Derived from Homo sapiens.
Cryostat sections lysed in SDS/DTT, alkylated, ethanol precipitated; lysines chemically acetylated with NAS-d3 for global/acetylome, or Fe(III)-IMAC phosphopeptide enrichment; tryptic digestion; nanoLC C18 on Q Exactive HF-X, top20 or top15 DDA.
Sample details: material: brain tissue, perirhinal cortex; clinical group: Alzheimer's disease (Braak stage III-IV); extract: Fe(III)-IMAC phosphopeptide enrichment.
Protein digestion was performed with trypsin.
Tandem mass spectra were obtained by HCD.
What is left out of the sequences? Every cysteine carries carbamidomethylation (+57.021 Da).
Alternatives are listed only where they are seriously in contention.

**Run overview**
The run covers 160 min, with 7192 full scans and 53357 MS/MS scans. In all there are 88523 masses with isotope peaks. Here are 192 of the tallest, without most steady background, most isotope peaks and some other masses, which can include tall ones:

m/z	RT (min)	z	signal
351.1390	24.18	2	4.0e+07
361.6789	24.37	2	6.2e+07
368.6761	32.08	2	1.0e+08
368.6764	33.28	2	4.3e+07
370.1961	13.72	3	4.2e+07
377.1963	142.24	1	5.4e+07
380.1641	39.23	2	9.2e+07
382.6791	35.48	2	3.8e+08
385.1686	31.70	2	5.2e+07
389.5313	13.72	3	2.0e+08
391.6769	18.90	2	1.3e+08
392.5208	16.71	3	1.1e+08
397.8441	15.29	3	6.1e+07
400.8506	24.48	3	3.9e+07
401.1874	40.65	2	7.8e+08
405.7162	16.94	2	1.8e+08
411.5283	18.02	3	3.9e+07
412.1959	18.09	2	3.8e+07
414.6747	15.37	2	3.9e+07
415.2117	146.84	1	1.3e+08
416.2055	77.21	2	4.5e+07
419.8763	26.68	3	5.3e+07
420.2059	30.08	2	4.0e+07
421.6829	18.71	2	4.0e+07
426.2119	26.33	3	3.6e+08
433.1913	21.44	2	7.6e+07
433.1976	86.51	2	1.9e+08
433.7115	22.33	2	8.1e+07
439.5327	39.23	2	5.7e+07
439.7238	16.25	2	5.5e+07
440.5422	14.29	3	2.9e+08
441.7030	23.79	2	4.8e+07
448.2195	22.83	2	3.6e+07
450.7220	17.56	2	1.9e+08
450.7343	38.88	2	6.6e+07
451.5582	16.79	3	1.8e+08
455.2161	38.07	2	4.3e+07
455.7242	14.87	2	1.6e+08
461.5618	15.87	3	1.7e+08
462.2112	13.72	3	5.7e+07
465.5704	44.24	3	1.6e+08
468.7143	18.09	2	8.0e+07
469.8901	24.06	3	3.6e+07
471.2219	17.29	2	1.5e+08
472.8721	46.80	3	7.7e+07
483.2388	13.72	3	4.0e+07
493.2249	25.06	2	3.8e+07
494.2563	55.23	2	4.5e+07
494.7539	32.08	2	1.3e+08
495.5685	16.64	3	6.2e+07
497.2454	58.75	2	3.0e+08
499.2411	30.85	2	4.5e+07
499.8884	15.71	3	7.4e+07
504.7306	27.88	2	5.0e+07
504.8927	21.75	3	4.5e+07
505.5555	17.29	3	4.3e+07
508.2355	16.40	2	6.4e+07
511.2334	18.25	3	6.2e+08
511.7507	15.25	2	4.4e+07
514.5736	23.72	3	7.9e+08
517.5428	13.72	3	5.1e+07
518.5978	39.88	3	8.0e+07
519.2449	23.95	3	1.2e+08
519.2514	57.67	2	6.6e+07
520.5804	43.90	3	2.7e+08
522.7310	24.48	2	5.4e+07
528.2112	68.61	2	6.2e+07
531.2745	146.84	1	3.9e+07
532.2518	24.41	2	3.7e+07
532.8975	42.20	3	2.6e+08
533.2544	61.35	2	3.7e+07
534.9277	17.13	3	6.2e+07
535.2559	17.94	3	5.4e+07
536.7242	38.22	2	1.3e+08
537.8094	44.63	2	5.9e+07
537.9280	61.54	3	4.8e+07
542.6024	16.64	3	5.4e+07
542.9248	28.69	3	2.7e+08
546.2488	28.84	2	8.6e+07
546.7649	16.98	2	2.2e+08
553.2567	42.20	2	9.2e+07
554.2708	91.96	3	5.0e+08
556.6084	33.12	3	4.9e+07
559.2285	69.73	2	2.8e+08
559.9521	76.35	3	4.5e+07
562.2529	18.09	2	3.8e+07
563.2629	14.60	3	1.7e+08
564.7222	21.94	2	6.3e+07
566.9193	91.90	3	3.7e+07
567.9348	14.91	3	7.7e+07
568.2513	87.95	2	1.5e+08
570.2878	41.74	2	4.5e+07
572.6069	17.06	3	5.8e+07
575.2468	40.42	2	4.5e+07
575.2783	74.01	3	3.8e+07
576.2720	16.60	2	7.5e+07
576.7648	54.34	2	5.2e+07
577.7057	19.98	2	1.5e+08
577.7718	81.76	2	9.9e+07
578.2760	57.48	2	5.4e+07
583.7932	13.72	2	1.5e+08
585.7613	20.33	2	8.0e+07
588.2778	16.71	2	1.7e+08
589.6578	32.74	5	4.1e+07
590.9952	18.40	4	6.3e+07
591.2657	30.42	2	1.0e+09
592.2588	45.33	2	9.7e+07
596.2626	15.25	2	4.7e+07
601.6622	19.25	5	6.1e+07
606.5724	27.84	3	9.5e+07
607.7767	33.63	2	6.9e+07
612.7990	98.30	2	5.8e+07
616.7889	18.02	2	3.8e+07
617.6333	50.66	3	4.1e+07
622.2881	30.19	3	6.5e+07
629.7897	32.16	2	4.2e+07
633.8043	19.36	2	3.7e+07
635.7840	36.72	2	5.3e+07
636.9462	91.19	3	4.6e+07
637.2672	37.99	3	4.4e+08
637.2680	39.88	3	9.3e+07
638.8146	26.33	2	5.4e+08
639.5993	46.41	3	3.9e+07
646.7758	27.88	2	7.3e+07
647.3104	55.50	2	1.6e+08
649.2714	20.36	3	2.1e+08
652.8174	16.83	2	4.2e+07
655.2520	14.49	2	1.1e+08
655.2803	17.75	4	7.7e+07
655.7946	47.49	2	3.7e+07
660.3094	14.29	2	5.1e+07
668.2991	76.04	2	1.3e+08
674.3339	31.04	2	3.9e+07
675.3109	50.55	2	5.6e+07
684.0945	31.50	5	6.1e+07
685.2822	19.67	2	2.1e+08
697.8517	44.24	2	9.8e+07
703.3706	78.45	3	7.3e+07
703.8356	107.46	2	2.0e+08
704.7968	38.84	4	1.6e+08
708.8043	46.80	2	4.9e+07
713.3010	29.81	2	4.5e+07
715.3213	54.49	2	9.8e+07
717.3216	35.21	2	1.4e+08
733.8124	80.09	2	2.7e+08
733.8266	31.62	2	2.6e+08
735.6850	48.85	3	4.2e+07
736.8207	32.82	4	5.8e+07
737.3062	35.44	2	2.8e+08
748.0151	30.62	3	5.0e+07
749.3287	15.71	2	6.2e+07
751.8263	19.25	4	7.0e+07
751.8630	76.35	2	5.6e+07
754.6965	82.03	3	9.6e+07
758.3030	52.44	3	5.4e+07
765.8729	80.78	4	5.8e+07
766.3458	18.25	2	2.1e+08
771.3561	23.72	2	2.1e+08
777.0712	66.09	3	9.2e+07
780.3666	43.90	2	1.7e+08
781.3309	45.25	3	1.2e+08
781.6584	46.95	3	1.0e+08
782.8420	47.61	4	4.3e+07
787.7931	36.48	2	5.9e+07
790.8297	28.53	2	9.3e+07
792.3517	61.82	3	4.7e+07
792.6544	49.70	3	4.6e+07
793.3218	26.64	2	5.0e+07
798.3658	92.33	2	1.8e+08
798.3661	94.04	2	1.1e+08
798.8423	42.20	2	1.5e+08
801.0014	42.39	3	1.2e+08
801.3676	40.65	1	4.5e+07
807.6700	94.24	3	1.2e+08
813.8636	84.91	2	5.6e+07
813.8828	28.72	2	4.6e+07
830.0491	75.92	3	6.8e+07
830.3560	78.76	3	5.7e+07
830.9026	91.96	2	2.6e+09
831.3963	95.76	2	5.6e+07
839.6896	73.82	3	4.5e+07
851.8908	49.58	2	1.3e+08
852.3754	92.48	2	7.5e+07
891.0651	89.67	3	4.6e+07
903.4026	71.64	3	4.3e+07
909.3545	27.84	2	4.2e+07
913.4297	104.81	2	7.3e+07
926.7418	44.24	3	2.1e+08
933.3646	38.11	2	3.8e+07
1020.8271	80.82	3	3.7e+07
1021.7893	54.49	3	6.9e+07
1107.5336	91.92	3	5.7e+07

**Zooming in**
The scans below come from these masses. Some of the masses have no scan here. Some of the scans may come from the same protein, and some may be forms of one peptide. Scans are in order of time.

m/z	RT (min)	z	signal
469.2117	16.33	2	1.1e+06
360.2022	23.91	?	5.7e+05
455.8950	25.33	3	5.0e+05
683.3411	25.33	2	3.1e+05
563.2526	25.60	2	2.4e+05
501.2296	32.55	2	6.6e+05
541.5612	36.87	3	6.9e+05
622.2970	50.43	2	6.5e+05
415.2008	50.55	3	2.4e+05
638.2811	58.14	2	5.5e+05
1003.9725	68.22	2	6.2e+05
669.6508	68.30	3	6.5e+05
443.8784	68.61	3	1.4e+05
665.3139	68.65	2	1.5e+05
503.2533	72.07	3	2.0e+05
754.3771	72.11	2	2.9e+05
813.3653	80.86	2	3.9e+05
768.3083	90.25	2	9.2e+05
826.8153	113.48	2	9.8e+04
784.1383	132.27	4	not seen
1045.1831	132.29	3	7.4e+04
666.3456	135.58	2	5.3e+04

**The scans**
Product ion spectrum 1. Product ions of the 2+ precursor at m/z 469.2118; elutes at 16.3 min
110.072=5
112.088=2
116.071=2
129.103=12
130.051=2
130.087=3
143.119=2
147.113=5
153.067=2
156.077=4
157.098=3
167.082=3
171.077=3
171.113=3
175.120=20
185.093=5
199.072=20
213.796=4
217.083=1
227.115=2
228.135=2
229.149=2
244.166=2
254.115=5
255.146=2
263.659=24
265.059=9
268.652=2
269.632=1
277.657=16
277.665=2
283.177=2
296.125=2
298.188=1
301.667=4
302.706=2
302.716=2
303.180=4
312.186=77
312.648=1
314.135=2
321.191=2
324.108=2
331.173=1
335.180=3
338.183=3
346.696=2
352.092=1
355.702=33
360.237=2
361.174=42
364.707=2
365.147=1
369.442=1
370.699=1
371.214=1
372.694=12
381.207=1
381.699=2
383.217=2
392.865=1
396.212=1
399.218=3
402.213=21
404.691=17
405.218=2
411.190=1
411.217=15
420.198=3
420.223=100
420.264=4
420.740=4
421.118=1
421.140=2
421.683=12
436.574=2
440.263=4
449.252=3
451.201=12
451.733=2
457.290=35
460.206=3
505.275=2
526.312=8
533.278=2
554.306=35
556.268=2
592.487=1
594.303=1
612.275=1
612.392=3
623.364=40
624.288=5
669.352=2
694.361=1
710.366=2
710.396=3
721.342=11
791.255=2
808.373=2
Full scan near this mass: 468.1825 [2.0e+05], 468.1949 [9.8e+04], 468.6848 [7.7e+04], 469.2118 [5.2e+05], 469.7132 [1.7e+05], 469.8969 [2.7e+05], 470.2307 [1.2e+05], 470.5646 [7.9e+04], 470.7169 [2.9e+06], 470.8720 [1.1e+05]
Best match: [+42.0106]-SSPS[+79.9663]PGKR
ID confidence: almost certain
Source protein: Ubiquitin-conjugating enzyme E2 H (UBE2H, P62256)
Fragment matches:
  112.088 immonium R-NH3
  130.051 b1
  157.098 internal-SP-CO
  167.082 internal-SP-H2O
  175.120 y1
  185.093 internal-SP
  199.072 b2-H2O
  217.083 b2
  229.149 y4^2+
  263.659 y5-H3PO4^2+
  265.059 internal-PS[+79.9663]
  283.177 internal-PGK
  296.125 b3-H2O
  312.186 y6-H3PO4^2+
  312.648 y5^2+
  314.135 b3
  352.092 internal-SPS[+79.9663]
  355.702 y7-H3PO4^2+
  360.237 y3
  361.174 y6^2+
  404.691 y7^2+
  420.223 p-H3PO4^2+
  440.263 y4-NH3
  457.290 y4
  460.206 p-H2O^2+
  526.312 y5-H3PO4
  623.364 y6-H3PO4
  624.288 y5
  710.396 y7-H3PO4
  721.342 y6
  808.373 y7

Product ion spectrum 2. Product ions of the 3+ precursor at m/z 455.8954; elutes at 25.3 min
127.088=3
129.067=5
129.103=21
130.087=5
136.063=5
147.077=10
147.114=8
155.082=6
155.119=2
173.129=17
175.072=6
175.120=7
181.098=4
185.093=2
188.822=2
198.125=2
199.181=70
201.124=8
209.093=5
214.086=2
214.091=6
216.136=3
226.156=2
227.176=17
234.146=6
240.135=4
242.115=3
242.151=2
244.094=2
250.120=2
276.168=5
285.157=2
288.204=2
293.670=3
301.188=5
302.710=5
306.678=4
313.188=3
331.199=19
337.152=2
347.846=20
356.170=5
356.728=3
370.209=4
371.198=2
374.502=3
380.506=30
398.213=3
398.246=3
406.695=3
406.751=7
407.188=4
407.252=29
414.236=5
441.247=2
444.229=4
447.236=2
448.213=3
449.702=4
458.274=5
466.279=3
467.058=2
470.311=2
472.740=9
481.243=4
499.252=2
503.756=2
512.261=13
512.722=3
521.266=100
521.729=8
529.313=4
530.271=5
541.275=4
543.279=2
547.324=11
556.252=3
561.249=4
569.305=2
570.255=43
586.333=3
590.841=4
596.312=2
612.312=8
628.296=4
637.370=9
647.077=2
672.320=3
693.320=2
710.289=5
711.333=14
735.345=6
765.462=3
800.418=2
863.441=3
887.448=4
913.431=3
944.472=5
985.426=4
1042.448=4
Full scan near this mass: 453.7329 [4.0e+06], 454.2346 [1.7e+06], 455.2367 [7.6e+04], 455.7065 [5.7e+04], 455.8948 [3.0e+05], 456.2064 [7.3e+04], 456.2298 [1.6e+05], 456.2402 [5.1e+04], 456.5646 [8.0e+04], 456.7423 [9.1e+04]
Best match: IIPGSKEET[+79.9663]PSK
ID confidence: almost certain
Source protein: MAGUK p55 subfamily member 7 (MPP7, Q5T2T1)
Fragment matches:
  127.088 internal-PG-CO
  129.103 y1-H2O
  130.087 y1-NH3
  147.114 y1
  155.082 internal-PG
  185.093 internal-PS
  199.181 a2
  216.136 y2-H2O
  227.176 b2
  234.146 y2
  242.115 internal-PGS
  313.188 y3-H2O
  331.199 y3
  370.209 internal-PGSK
  380.506 y10^3+
  414.236 y4-H3PO4
  444.229 y8-H3PO4^2+
  449.702 y7^2+
  472.740 y9-H3PO4^2+
  499.252 internal-PGSKE
  512.722 y9-H2O^2+
  521.266 y10-H3PO4^2+
  521.729 y9^2+
  543.279 y5-H3PO4
  561.249 y10-H2O^2+
  570.255 y10^2+
  628.296 internal-PGSKEE
  672.320 y6-H3PO4
  800.418 y7-H3PO4
  887.448 y8-H3PO4
  944.472 y9-H3PO4
  985.426 y8
  1042.448 y9

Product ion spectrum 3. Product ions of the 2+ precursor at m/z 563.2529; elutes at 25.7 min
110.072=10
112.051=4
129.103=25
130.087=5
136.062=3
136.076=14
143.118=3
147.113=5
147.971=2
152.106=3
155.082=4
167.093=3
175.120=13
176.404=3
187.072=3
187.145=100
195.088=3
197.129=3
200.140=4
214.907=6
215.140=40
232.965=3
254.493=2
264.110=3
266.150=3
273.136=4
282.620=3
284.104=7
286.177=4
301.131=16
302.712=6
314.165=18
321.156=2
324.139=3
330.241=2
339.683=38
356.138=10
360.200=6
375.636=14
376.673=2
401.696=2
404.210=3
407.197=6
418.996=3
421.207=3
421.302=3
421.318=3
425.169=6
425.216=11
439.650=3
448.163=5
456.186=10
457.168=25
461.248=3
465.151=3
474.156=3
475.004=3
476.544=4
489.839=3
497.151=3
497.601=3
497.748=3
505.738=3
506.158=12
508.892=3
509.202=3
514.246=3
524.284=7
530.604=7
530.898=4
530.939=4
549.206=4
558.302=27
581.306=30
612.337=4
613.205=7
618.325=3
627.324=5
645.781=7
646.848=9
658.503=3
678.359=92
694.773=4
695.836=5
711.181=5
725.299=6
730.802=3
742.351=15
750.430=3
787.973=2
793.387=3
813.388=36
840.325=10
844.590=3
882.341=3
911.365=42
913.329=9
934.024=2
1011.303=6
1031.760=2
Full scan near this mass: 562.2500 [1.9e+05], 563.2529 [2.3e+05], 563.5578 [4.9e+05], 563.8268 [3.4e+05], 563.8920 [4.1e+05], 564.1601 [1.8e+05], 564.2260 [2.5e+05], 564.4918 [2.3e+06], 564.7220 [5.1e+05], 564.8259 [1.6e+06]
Best match: TIADS[+79.9663]PTGQR
ID confidence: almost certain
Source protein: Membrane-associated guanylate kinase, WW and PDZ domain-containing protein 2 (MAGI2, Q86UL8)
Fragment matches:
  175.120 y1
  187.145 a2
  197.129 b2-H2O
  215.140 b2
  286.177 b3
  314.165 y6-H3PO4^2+
  360.200 y3
  407.197 y8-H3PO4^2+
  456.186 y8^2+
  461.248 y4
  558.302 y5
  627.324 y6-H3PO4
  725.299 y6
  742.351 y7-H3PO4
  813.388 y8-H3PO4
  840.325 y7
  911.365 y8

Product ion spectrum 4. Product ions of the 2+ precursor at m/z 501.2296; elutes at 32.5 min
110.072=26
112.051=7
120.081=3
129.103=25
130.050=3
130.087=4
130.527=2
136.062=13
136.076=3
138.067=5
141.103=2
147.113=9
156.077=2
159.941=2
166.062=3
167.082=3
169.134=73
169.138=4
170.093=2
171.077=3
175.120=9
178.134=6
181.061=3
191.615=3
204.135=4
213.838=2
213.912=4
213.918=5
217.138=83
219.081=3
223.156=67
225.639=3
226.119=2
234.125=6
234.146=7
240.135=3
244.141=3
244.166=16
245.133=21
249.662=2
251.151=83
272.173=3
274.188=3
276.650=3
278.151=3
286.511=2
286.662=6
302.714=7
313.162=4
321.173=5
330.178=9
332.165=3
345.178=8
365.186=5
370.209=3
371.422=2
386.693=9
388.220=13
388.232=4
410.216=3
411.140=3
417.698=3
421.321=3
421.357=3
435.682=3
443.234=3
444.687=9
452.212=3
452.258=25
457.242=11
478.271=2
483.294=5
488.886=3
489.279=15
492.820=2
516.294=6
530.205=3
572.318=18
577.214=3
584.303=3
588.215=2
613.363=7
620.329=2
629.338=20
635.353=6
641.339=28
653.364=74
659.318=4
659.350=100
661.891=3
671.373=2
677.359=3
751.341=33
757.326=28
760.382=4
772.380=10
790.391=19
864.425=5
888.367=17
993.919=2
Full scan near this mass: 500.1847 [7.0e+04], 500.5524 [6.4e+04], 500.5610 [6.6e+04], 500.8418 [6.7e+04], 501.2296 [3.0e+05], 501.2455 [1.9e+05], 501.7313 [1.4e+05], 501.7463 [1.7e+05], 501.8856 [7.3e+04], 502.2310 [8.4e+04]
Best match: IMST[+79.9663]TNVR
ID confidence: almost certain
Source protein: Vesicular glutamate transporter 1 (SLC17A7, Q9P2U7)
Fragment matches:
  175.120 y1
  217.138 a2
  245.133 b2
  274.188 y2
  286.662 y5-H3PO4^2+
  330.178 y6-H3PO4^2+
  332.165 b3
  388.232 y3
  435.682 y7-H2O^2+
  444.687 y7^2+
  489.279 y4
  572.318 y5-H3PO4
  659.350 y6-H3PO4
  757.326 y6
  790.391 y7-H3PO4
  888.367 y7

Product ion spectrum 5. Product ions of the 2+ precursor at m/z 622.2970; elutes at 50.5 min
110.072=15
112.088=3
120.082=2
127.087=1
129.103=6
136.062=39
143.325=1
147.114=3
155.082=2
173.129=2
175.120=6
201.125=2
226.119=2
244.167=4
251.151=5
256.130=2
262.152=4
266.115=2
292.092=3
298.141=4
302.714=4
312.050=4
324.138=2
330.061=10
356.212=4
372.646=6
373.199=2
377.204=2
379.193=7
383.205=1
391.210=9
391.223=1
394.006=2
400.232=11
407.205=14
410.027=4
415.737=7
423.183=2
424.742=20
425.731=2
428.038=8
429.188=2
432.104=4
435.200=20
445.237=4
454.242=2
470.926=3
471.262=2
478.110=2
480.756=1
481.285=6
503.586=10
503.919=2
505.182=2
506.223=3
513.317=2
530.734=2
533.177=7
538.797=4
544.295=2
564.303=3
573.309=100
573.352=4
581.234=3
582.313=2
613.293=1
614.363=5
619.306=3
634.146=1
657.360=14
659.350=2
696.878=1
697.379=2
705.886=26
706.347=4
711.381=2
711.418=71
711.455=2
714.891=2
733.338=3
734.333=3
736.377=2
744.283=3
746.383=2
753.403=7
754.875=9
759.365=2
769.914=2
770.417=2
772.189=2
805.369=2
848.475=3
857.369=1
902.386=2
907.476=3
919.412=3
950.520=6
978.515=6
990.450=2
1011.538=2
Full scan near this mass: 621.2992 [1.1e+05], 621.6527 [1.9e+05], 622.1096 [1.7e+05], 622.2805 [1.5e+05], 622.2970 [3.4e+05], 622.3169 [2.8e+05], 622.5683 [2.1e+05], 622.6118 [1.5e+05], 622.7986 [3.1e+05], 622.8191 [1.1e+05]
Best match: S[+79.9663]DLHPTLPAGR
ID confidence: almost certain
Source protein: Cell cycle control protein 50A (TMEM30A, Q9NV96)
Fragment matches:
  110.072 immonium H
  112.088 immonium R-NH3
  175.120 y1
  226.119 internal-PAG
  251.151 internal-LH
  298.141 b3-H3PO4
  356.212 y7^2+
  383.205 y4-NH3
  400.232 y4
  415.737 y8-H2O^2+
  424.742 y8^2+
  435.200 b4-H3PO4
  481.285 y9^2+
  505.182 a4
  513.317 y5
  533.177 b4
  538.797 y10^2+
  573.309 p-H3PO4^2+
  613.293 p-H2O^2+
  614.363 y6
  711.418 y7
  746.383 b7-H3PO4
  848.475 y8

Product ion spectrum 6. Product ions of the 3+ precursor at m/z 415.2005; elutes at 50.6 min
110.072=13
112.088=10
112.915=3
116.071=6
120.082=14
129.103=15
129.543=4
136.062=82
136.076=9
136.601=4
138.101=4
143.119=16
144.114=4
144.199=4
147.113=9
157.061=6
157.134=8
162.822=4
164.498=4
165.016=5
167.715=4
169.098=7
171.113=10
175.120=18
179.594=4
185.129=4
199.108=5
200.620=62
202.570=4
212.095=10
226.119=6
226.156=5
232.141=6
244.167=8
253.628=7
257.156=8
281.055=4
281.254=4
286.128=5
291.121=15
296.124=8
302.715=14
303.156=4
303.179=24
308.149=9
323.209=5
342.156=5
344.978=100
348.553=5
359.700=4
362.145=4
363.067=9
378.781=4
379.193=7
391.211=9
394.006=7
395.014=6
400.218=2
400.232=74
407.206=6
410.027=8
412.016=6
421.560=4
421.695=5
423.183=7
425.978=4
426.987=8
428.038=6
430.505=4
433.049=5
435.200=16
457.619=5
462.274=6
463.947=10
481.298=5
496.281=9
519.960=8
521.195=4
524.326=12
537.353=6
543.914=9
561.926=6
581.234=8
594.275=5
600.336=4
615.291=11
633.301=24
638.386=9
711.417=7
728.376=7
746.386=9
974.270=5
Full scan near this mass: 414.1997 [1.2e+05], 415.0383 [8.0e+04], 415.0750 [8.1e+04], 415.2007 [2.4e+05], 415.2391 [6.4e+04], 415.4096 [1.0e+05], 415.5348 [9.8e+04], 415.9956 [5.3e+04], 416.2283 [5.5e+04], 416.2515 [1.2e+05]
Same neutral mass as scan 5, at another charge and at about the same time. Shared peaks include scan 5's y1, y4 and y7.
Best match: S[+79.9663]DLHPTLPAGR
ID confidence: almost certain
Source protein: Cell cycle control protein 50A (TMEM30A, Q9NV96)
Fragment matches:
  110.072 immonium H
  112.088 immonium R-NH3
  175.120 y1
  200.620 y4^2+
  226.119 internal-PAG
  232.141 y2
  303.179 y3
  400.232 y4
  435.200 b4-H3PO4
  633.301 b6-H3PO4
  711.417 y7
  746.386 b7-H3PO4

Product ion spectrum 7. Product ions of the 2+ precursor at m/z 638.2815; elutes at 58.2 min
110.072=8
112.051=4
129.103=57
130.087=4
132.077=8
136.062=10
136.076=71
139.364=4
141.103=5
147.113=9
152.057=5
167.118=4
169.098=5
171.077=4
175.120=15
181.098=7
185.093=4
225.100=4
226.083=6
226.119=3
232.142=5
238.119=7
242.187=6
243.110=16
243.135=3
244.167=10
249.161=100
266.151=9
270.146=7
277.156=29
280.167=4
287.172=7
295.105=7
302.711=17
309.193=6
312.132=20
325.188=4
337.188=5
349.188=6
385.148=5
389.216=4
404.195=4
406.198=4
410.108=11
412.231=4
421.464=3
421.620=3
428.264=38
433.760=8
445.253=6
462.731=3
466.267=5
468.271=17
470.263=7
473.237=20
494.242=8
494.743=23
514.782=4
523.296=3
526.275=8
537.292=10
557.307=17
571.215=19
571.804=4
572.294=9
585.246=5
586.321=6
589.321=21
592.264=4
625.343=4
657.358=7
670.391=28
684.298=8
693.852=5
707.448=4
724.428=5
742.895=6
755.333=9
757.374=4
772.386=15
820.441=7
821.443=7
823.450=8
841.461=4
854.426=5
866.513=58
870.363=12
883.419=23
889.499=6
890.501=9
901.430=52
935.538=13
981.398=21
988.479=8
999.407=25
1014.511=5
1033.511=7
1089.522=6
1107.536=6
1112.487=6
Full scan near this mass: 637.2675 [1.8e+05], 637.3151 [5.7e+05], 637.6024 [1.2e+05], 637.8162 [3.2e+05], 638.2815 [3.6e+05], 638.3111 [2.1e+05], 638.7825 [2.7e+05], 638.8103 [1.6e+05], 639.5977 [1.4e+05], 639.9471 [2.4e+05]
Best match: YIEDAIGES[+79.9663]AK
ID confidence: almost certain
Source protein: Vesicular glutamate transporter 1 (SLC17A7, Q9P2U7)
Fragment matches:
  129.103 y1-H2O
  130.087 y1-NH3
  136.076 immonium Y
  147.113 y1
  249.161 a2
  277.156 b2
  287.172 y3-H3PO4
  385.148 y3
  406.198 b3
  473.237 y5-H3PO4
  571.215 y5
  586.321 y6-H3PO4
  592.264 b5
  657.358 y7-H3PO4
  684.298 y6
  755.333 y7
  772.386 y8-H3PO4
  870.363 y8
  901.430 y9-H3PO4
  981.398 y9-H2O
  999.407 y9
  1014.511 y10-H3PO4
  1112.487 y10

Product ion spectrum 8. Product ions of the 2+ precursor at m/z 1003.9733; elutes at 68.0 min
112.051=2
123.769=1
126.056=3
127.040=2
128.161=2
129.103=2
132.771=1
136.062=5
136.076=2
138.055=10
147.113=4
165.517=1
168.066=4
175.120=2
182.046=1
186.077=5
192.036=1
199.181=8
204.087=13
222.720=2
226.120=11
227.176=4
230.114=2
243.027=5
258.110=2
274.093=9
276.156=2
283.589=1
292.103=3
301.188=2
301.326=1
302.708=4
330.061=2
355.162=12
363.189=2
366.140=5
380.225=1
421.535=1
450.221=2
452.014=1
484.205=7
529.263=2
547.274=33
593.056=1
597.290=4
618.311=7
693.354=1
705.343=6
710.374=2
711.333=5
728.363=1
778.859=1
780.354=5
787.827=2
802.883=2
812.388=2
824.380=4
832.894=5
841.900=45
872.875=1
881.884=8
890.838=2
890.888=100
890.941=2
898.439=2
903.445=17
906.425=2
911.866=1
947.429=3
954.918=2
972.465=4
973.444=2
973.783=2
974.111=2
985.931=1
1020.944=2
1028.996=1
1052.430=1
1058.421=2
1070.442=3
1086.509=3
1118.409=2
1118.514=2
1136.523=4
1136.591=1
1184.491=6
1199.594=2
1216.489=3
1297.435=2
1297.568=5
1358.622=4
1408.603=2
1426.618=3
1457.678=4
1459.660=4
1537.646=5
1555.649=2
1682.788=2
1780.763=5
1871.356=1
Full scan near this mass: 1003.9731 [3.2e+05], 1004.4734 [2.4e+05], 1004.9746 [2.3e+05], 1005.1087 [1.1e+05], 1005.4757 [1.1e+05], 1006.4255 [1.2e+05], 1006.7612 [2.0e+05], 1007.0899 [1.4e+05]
Best match: IIPQEELNS[+79.9663]PTSAPSSEK
ID confidence: almost certain
Source protein: Membrane-associated guanylate kinase, WW and PDZ domain-containing protein 2 (MAGI2, Q86UL8)
Fragment matches:
  129.103 y1-H2O
  147.113 y1
  199.181 a2
  226.120 internal-PQ
  227.176 b2
  230.114 internal-QE-CO
  258.110 internal-QE
  276.156 y2
  355.162 internal-PQE
  363.189 y3
  450.221 y4
  484.205 internal-PQEE
  529.263 y5-H2O
  547.274 y5
  597.290 internal-PQEEL
  618.311 y6
  693.354 b6-NH3
  705.343 y7
  710.374 b6
  711.333 internal-PQEELN
  841.900 y16-H3PO4^2+
  881.884 y16-H2O^2+
  890.888 y16^2+
  898.439 y17-H3PO4^2+
  903.445 y9
  947.429 y17^2+
  972.465 y10-H3PO4
  1052.430 y10-H2O
  1070.442 y10
  1086.509 y11-H3PO4
  1184.491 y11
  1199.594 y12-H3PO4
  1297.568 y12
  1408.603 y13-H2O
  1426.618 y13
  1457.678 y14-H3PO4
  1537.646 y14-H2O
  1555.649 y14
  1682.788 y16-H3PO4
  1780.763 y16

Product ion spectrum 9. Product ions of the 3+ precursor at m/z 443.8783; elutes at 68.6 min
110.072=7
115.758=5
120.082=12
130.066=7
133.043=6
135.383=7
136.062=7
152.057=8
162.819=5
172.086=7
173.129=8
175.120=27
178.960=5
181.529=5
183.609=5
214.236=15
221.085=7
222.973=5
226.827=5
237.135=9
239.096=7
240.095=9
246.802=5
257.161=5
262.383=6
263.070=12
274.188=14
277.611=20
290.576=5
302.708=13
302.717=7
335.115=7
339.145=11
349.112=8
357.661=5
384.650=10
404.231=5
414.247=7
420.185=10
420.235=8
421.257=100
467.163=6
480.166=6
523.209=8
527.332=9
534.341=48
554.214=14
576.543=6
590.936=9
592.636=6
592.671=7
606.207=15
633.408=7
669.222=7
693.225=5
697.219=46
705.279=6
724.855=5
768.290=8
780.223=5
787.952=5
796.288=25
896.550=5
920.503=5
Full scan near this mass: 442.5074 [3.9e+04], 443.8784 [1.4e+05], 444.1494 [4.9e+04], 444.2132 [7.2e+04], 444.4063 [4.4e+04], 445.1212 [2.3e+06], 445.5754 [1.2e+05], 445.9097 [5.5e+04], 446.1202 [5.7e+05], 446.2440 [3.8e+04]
Best match: VHY[+79.9663]GCVIFVR
ID confidence: almost certain
Source protein: Vesicular glutamate transporter 1 (SLC17A7, Q9P2U7) (or a close relative)
Fragment matches:
  110.072 immonium H
  120.082 immonium F
  133.043 immonium C(cam)
  175.120 y1
  237.135 b2
  257.161 y2-NH3
  274.188 y2
  349.112 b5^2+
  404.231 y3-NH3
  421.257 y3
  480.166 b3
  534.341 y4
  633.408 y5
  669.222 a5
  697.219 b5
  768.290 a6
  796.288 b6

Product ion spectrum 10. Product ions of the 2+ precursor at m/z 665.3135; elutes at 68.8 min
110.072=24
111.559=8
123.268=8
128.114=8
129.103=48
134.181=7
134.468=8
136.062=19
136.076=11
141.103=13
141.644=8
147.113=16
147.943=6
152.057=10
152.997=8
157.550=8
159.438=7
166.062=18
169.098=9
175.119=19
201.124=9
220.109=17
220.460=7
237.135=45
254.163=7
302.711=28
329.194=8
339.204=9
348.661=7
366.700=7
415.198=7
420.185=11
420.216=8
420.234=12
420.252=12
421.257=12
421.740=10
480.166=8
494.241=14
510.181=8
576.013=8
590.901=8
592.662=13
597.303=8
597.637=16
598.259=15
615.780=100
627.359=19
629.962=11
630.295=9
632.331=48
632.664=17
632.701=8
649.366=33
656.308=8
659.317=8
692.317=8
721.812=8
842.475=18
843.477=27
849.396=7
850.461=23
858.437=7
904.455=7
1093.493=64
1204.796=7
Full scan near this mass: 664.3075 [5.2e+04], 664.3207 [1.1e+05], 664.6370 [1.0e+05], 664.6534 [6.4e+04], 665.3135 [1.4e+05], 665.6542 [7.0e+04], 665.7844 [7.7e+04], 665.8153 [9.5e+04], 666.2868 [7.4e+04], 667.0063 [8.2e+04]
The same neutral mass as scan 9, at another charge and at about the same time. Recurring here: that scan's b2, b3, y1 and y3.
Best match: VHY[+79.9663]GCVIFVR
ID confidence: almost certain
Source protein: Vesicular glutamate transporter 1 (SLC17A7, Q9P2U7) (or a close relative)
Fragment matches:
  110.072 immonium H
  136.076 immonium Y
  175.119 y1
  237.135 b2
  421.257 y3
  480.166 b3
  615.780 y9^2+
  656.308 p-H2O^2+
  850.461 y7
  1093.493 y8

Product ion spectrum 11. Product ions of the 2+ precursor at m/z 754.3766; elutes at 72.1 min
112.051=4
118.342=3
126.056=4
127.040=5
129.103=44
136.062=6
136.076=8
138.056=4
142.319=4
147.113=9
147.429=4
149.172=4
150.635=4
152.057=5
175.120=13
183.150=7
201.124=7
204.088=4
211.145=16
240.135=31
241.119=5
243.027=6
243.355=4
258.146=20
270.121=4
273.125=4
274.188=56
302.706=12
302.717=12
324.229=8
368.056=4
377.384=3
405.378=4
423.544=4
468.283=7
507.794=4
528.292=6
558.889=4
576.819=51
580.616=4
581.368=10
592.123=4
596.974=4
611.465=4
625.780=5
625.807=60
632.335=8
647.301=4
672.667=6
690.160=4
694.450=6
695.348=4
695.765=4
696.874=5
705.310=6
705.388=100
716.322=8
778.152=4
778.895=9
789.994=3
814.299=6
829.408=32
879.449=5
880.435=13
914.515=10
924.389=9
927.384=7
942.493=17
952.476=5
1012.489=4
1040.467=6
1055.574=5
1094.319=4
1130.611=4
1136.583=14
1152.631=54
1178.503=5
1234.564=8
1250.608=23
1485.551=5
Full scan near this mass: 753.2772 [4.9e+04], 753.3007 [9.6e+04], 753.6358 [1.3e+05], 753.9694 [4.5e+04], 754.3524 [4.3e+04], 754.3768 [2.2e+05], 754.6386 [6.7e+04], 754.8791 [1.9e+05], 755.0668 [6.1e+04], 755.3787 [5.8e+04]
Best match: KEPLIIS[+79.9663]EEDVR
ID confidence: almost certain
Source protein: Cadherin-18 (CDH18, Q13634)
Fragment matches:
  175.120 y1
  183.150 internal-PL-CO
  211.145 internal-PL
  240.135 b2-H2O
  241.119 b2-NH3
  258.146 b2
  274.188 y2
  324.229 internal-PLI
  468.283 b4
  528.292 y9-H3PO4^2+
  576.819 y10-H3PO4^2+
  581.368 b5
  625.807 y10^2+
  647.301 y5
  694.450 b6
  705.388 p-H3PO4^2+
  716.322 y6-H3PO4
  814.299 y6
  829.408 y7-H3PO4
  927.384 y7
  942.493 y8-H3PO4
  1040.467 y8
  1055.574 y9-H3PO4
  1136.583 b10-H3PO4
  1152.631 y10-H3PO4
  1234.564 b10
  1250.608 y10

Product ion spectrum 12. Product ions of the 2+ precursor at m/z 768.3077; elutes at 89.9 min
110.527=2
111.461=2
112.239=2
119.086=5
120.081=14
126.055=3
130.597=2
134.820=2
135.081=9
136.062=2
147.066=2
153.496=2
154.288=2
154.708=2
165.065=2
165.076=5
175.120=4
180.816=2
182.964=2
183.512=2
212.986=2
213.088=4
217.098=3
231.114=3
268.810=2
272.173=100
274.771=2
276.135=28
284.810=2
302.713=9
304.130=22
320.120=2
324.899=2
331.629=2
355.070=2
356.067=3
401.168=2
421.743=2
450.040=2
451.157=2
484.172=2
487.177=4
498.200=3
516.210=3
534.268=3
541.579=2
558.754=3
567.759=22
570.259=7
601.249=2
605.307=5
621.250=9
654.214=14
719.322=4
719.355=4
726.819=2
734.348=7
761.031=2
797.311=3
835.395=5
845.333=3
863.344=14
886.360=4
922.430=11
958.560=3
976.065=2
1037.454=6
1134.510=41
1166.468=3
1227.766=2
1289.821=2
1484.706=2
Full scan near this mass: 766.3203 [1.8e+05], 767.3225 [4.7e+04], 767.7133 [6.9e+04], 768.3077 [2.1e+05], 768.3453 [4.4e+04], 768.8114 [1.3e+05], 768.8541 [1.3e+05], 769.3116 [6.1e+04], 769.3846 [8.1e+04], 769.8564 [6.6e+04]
Best match: S[+79.9663]SFPDSTEAFDPR
ID confidence: more likely than not
Alternatives: SS[+79.9663]FPDSTEAFDPR (less likely)
Too few site-determining ions to place the modification firmly.
Source protein: Membrane-associated guanylate kinase, WW and PDZ domain-containing protein 2 (MAGI2, Q86UL8)
Fragment matches, taking the likeliest candidate:
  120.081 immonium F
  175.120 y1
  213.088 internal-PD
  272.173 y2
  304.130 b3-H3PO4
  401.168 internal-PDST
  516.210 b5-H3PO4
  534.268 y4
  558.754 y10-H2O^2+
  567.759 y10^2+
  601.249 internal-PDSTEA
  605.307 y5
  719.322 p-H3PO4^2+
  734.348 y6
  835.395 y7
  922.430 y8
  1037.454 y9
  1134.510 y10
  1166.468 b11-H3PO4

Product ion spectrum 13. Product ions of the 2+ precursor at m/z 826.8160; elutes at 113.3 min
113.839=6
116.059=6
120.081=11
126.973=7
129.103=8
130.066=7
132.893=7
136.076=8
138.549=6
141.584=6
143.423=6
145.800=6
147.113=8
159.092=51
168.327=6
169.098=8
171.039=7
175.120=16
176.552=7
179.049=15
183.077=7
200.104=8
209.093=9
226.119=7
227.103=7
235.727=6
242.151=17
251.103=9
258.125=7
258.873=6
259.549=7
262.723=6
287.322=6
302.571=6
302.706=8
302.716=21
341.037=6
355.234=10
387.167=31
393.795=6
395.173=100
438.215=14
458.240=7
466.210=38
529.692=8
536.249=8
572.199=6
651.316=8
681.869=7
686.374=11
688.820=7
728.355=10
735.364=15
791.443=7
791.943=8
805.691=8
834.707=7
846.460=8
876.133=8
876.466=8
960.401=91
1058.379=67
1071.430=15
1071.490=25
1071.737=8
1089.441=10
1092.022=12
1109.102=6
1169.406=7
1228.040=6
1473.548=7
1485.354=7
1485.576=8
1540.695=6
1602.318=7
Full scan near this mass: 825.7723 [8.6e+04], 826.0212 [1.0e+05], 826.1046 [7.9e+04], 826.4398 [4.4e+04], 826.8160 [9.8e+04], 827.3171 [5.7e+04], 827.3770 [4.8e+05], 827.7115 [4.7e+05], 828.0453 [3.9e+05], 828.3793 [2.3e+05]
Best match: [-17.0265]-QPWAEPEEMS[+79.9663]EEK
ID confidence: almost certain
Source protein: Vesicular glutamate transporter 1 (SLC17A7, Q9P2U7)
Fragment matches:
  129.103 y1-H2O
  147.113 y1
  159.092 immonium W
  209.093 b2
  227.103 internal-EP
  258.125 internal-WA
  387.167 internal-WAE
  395.173 b3
  438.215 a4
  466.210 b4
  529.692 y8^2+
  572.199 y4
  960.401 y8-H3PO4
  1058.379 y8
  1089.441 y9-H3PO4
  1169.406 y9-H2O

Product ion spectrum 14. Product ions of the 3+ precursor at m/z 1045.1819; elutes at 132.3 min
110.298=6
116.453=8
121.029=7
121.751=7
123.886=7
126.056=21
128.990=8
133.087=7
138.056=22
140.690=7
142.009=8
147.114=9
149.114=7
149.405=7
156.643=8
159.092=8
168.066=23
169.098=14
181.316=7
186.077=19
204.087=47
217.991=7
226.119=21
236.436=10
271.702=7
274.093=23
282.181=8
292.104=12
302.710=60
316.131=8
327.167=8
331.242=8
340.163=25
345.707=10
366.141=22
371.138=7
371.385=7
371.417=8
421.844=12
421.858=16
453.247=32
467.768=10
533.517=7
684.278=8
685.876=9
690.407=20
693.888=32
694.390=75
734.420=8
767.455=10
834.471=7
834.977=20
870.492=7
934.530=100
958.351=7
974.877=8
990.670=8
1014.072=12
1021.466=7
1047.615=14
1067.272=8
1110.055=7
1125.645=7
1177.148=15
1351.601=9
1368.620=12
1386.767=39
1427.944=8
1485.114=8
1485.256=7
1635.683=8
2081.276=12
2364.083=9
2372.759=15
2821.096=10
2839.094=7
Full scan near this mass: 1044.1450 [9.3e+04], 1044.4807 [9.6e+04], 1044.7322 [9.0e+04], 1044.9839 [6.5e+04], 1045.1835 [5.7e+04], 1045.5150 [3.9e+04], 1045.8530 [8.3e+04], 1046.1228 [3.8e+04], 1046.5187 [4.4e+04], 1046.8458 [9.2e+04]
Best match: WENQGS[+79.9663]PQTSLSAPAIPQNLPFPPALHR
ID confidence: about even
Alternatives: WENQGSPQTSLS[+79.9663]APAIPQNLPFPPALHR (less likely); WENQGSPQTS[+79.9663]LSAPAIPQNLPFPPALHR (less likely)
Too few site-determining ions to place the modification firmly.
Source protein: Membrane-associated guanylate kinase, WW and PDZ domain-containing protein 2 (MAGI2, Q86UL8)
Fragment matches, taking the likeliest candidate:
  159.092 immonium W
  282.181 internal-PAI
  316.131 b2
  327.167 internal-PQT
  340.163 internal-PQN
  345.707 y6^2+
  453.247 internal-IPQN
  467.768 y8^2+
  684.278 b6-H3PO4
  690.407 y6
  693.888 y12^2+
  834.471 y15^2+
  934.530 y8
  1047.615 y9
  1368.620 b13-H3PO4
  1386.767 y12

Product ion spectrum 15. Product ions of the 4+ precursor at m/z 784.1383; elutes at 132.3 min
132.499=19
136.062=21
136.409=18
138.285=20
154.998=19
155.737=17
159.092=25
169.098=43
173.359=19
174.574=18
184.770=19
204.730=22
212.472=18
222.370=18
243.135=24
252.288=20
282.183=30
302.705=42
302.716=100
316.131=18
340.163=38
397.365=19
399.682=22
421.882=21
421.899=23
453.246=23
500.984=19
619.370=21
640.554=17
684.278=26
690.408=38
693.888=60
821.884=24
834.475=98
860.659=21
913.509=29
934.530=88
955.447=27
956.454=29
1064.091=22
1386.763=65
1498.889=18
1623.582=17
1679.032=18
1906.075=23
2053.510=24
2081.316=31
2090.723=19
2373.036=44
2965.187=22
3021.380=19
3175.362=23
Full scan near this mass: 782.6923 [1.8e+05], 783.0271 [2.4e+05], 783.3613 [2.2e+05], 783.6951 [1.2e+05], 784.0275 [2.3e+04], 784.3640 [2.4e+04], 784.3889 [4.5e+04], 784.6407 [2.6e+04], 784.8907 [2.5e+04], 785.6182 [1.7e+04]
Best match: WENQGS[+79.9663]PQTSLSAPAIPQNLPFPPALHR
ID confidence: highly likely
Source protein: Membrane-associated guanylate kinase, WW and PDZ domain-containing protein 2 (MAGI2, Q86UL8)
Fragment matches:
  159.092 immonium W
  282.183 internal-PAI
  316.131 b2
  340.163 internal-PQN
  453.246 internal-IPQN
  684.278 b6-H3PO4
  690.408 y6
  693.888 y12^2+
  834.475 y15^2+
  913.509 y17^2+
  934.530 y8
  1064.091 y20^2+
  1386.763 y12

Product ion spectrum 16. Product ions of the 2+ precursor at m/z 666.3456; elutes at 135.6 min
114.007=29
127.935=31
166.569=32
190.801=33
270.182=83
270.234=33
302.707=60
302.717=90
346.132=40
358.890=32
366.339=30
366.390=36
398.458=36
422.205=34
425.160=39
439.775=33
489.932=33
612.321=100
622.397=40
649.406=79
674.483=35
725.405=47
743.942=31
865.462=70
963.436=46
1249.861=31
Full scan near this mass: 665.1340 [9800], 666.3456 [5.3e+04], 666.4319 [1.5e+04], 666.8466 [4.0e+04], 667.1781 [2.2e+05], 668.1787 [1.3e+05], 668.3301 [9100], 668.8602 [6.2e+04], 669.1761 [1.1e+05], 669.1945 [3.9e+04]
Best match: VGLVS[+79.9663]ALPHLVM[+15.9949]
ID confidence: about even
Alternatives: VGLVS[+79.9663]ALP[+15.9949]HLVM (less likely)
Too few site-determining ions to place the modification firmly.
Source protein: Vesicular glutamate transporter 1 (SLC17A7, Q9P2U7)
Fragment matches, taking the likeliest candidate:
  270.182 b3
  612.321 y5
  622.397 b7-H3PO4
  725.405 y6
  865.462 y8-H3PO4
  963.436 y8

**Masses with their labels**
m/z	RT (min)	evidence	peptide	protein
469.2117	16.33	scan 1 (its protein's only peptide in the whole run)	[+42.0106]-SSPS[+79.9663]PGKR	UBE2H (rests on one peptide)
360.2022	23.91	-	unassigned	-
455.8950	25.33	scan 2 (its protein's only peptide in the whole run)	IIPGSKEET[+79.9663]PSK	MPP7 (rests on one peptide)
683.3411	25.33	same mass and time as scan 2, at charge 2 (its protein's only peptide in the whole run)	IIPGSKEET[+79.9663]PSK	MPP7 (rests on one peptide)
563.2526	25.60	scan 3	TIADS[+79.9663]PTGQR	MAGI2
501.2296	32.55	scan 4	IMST[+79.9663]TNVR	SLC17A7
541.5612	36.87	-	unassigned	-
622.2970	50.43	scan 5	S[+79.9663]DLHPTLPAGR	TMEM30A
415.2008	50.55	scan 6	S[+79.9663]DLHPTLPAGR	TMEM30A
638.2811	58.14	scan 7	YIEDAIGES[+79.9663]AK	SLC17A7
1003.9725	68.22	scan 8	IIPQEELNS[+79.9663]PTSAPSSEK	MAGI2
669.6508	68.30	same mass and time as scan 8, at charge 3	IIPQEELNS[+79.9663]PTSAPSSEK	MAGI2
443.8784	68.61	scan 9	VHY[+79.9663]GCVIFVR	SLC17A7 (or a close relative)
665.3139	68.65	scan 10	VHY[+79.9663]GCVIFVR	SLC17A7 (or a close relative)
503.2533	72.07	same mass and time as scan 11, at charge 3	KEPLIIS[+79.9663]EEDVR	CDH18
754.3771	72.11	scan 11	KEPLIIS[+79.9663]EEDVR	CDH18
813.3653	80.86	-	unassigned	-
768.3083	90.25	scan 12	S[+79.9663]SFPDSTEAFDPR (site uncertain)	MAGI2
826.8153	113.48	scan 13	[-17.0265]-QPWAEPEEMS[+79.9663]EEK	SLC17A7
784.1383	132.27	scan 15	WENQGS[+79.9663]PQTSLSAPAIPQNLPFPPALHR	MAGI2
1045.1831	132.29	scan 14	WENQGS[+79.9663]PQTSLSAPAIPQNLPFPPALHR (site uncertain)	MAGI2
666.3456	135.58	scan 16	VGLVS[+79.9663]ALPHLVM[+15.9949] (site uncertain)	SLC17A7

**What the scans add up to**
- Scans 3, 8, 12, 14 and 15: 4 peptides of Membrane-associated guanylate kinase, WW and PDZ domain-containing protein 2 (MAGI2, Q86UL8). These scans cover residues 618-627, 698-738 and 1006-1023 of its 1455 residues.
- Scans 4, 7, 9, 10, 13 and 16: 5 peptides of Vesicular glutamate transporter 1 (SLC17A7, Q9P2U7). These scans cover residues 167-176, 273-283, 340-351, 370-377 and 495-507 of its 560 residues. 1 of the peptides could also come from a close relative.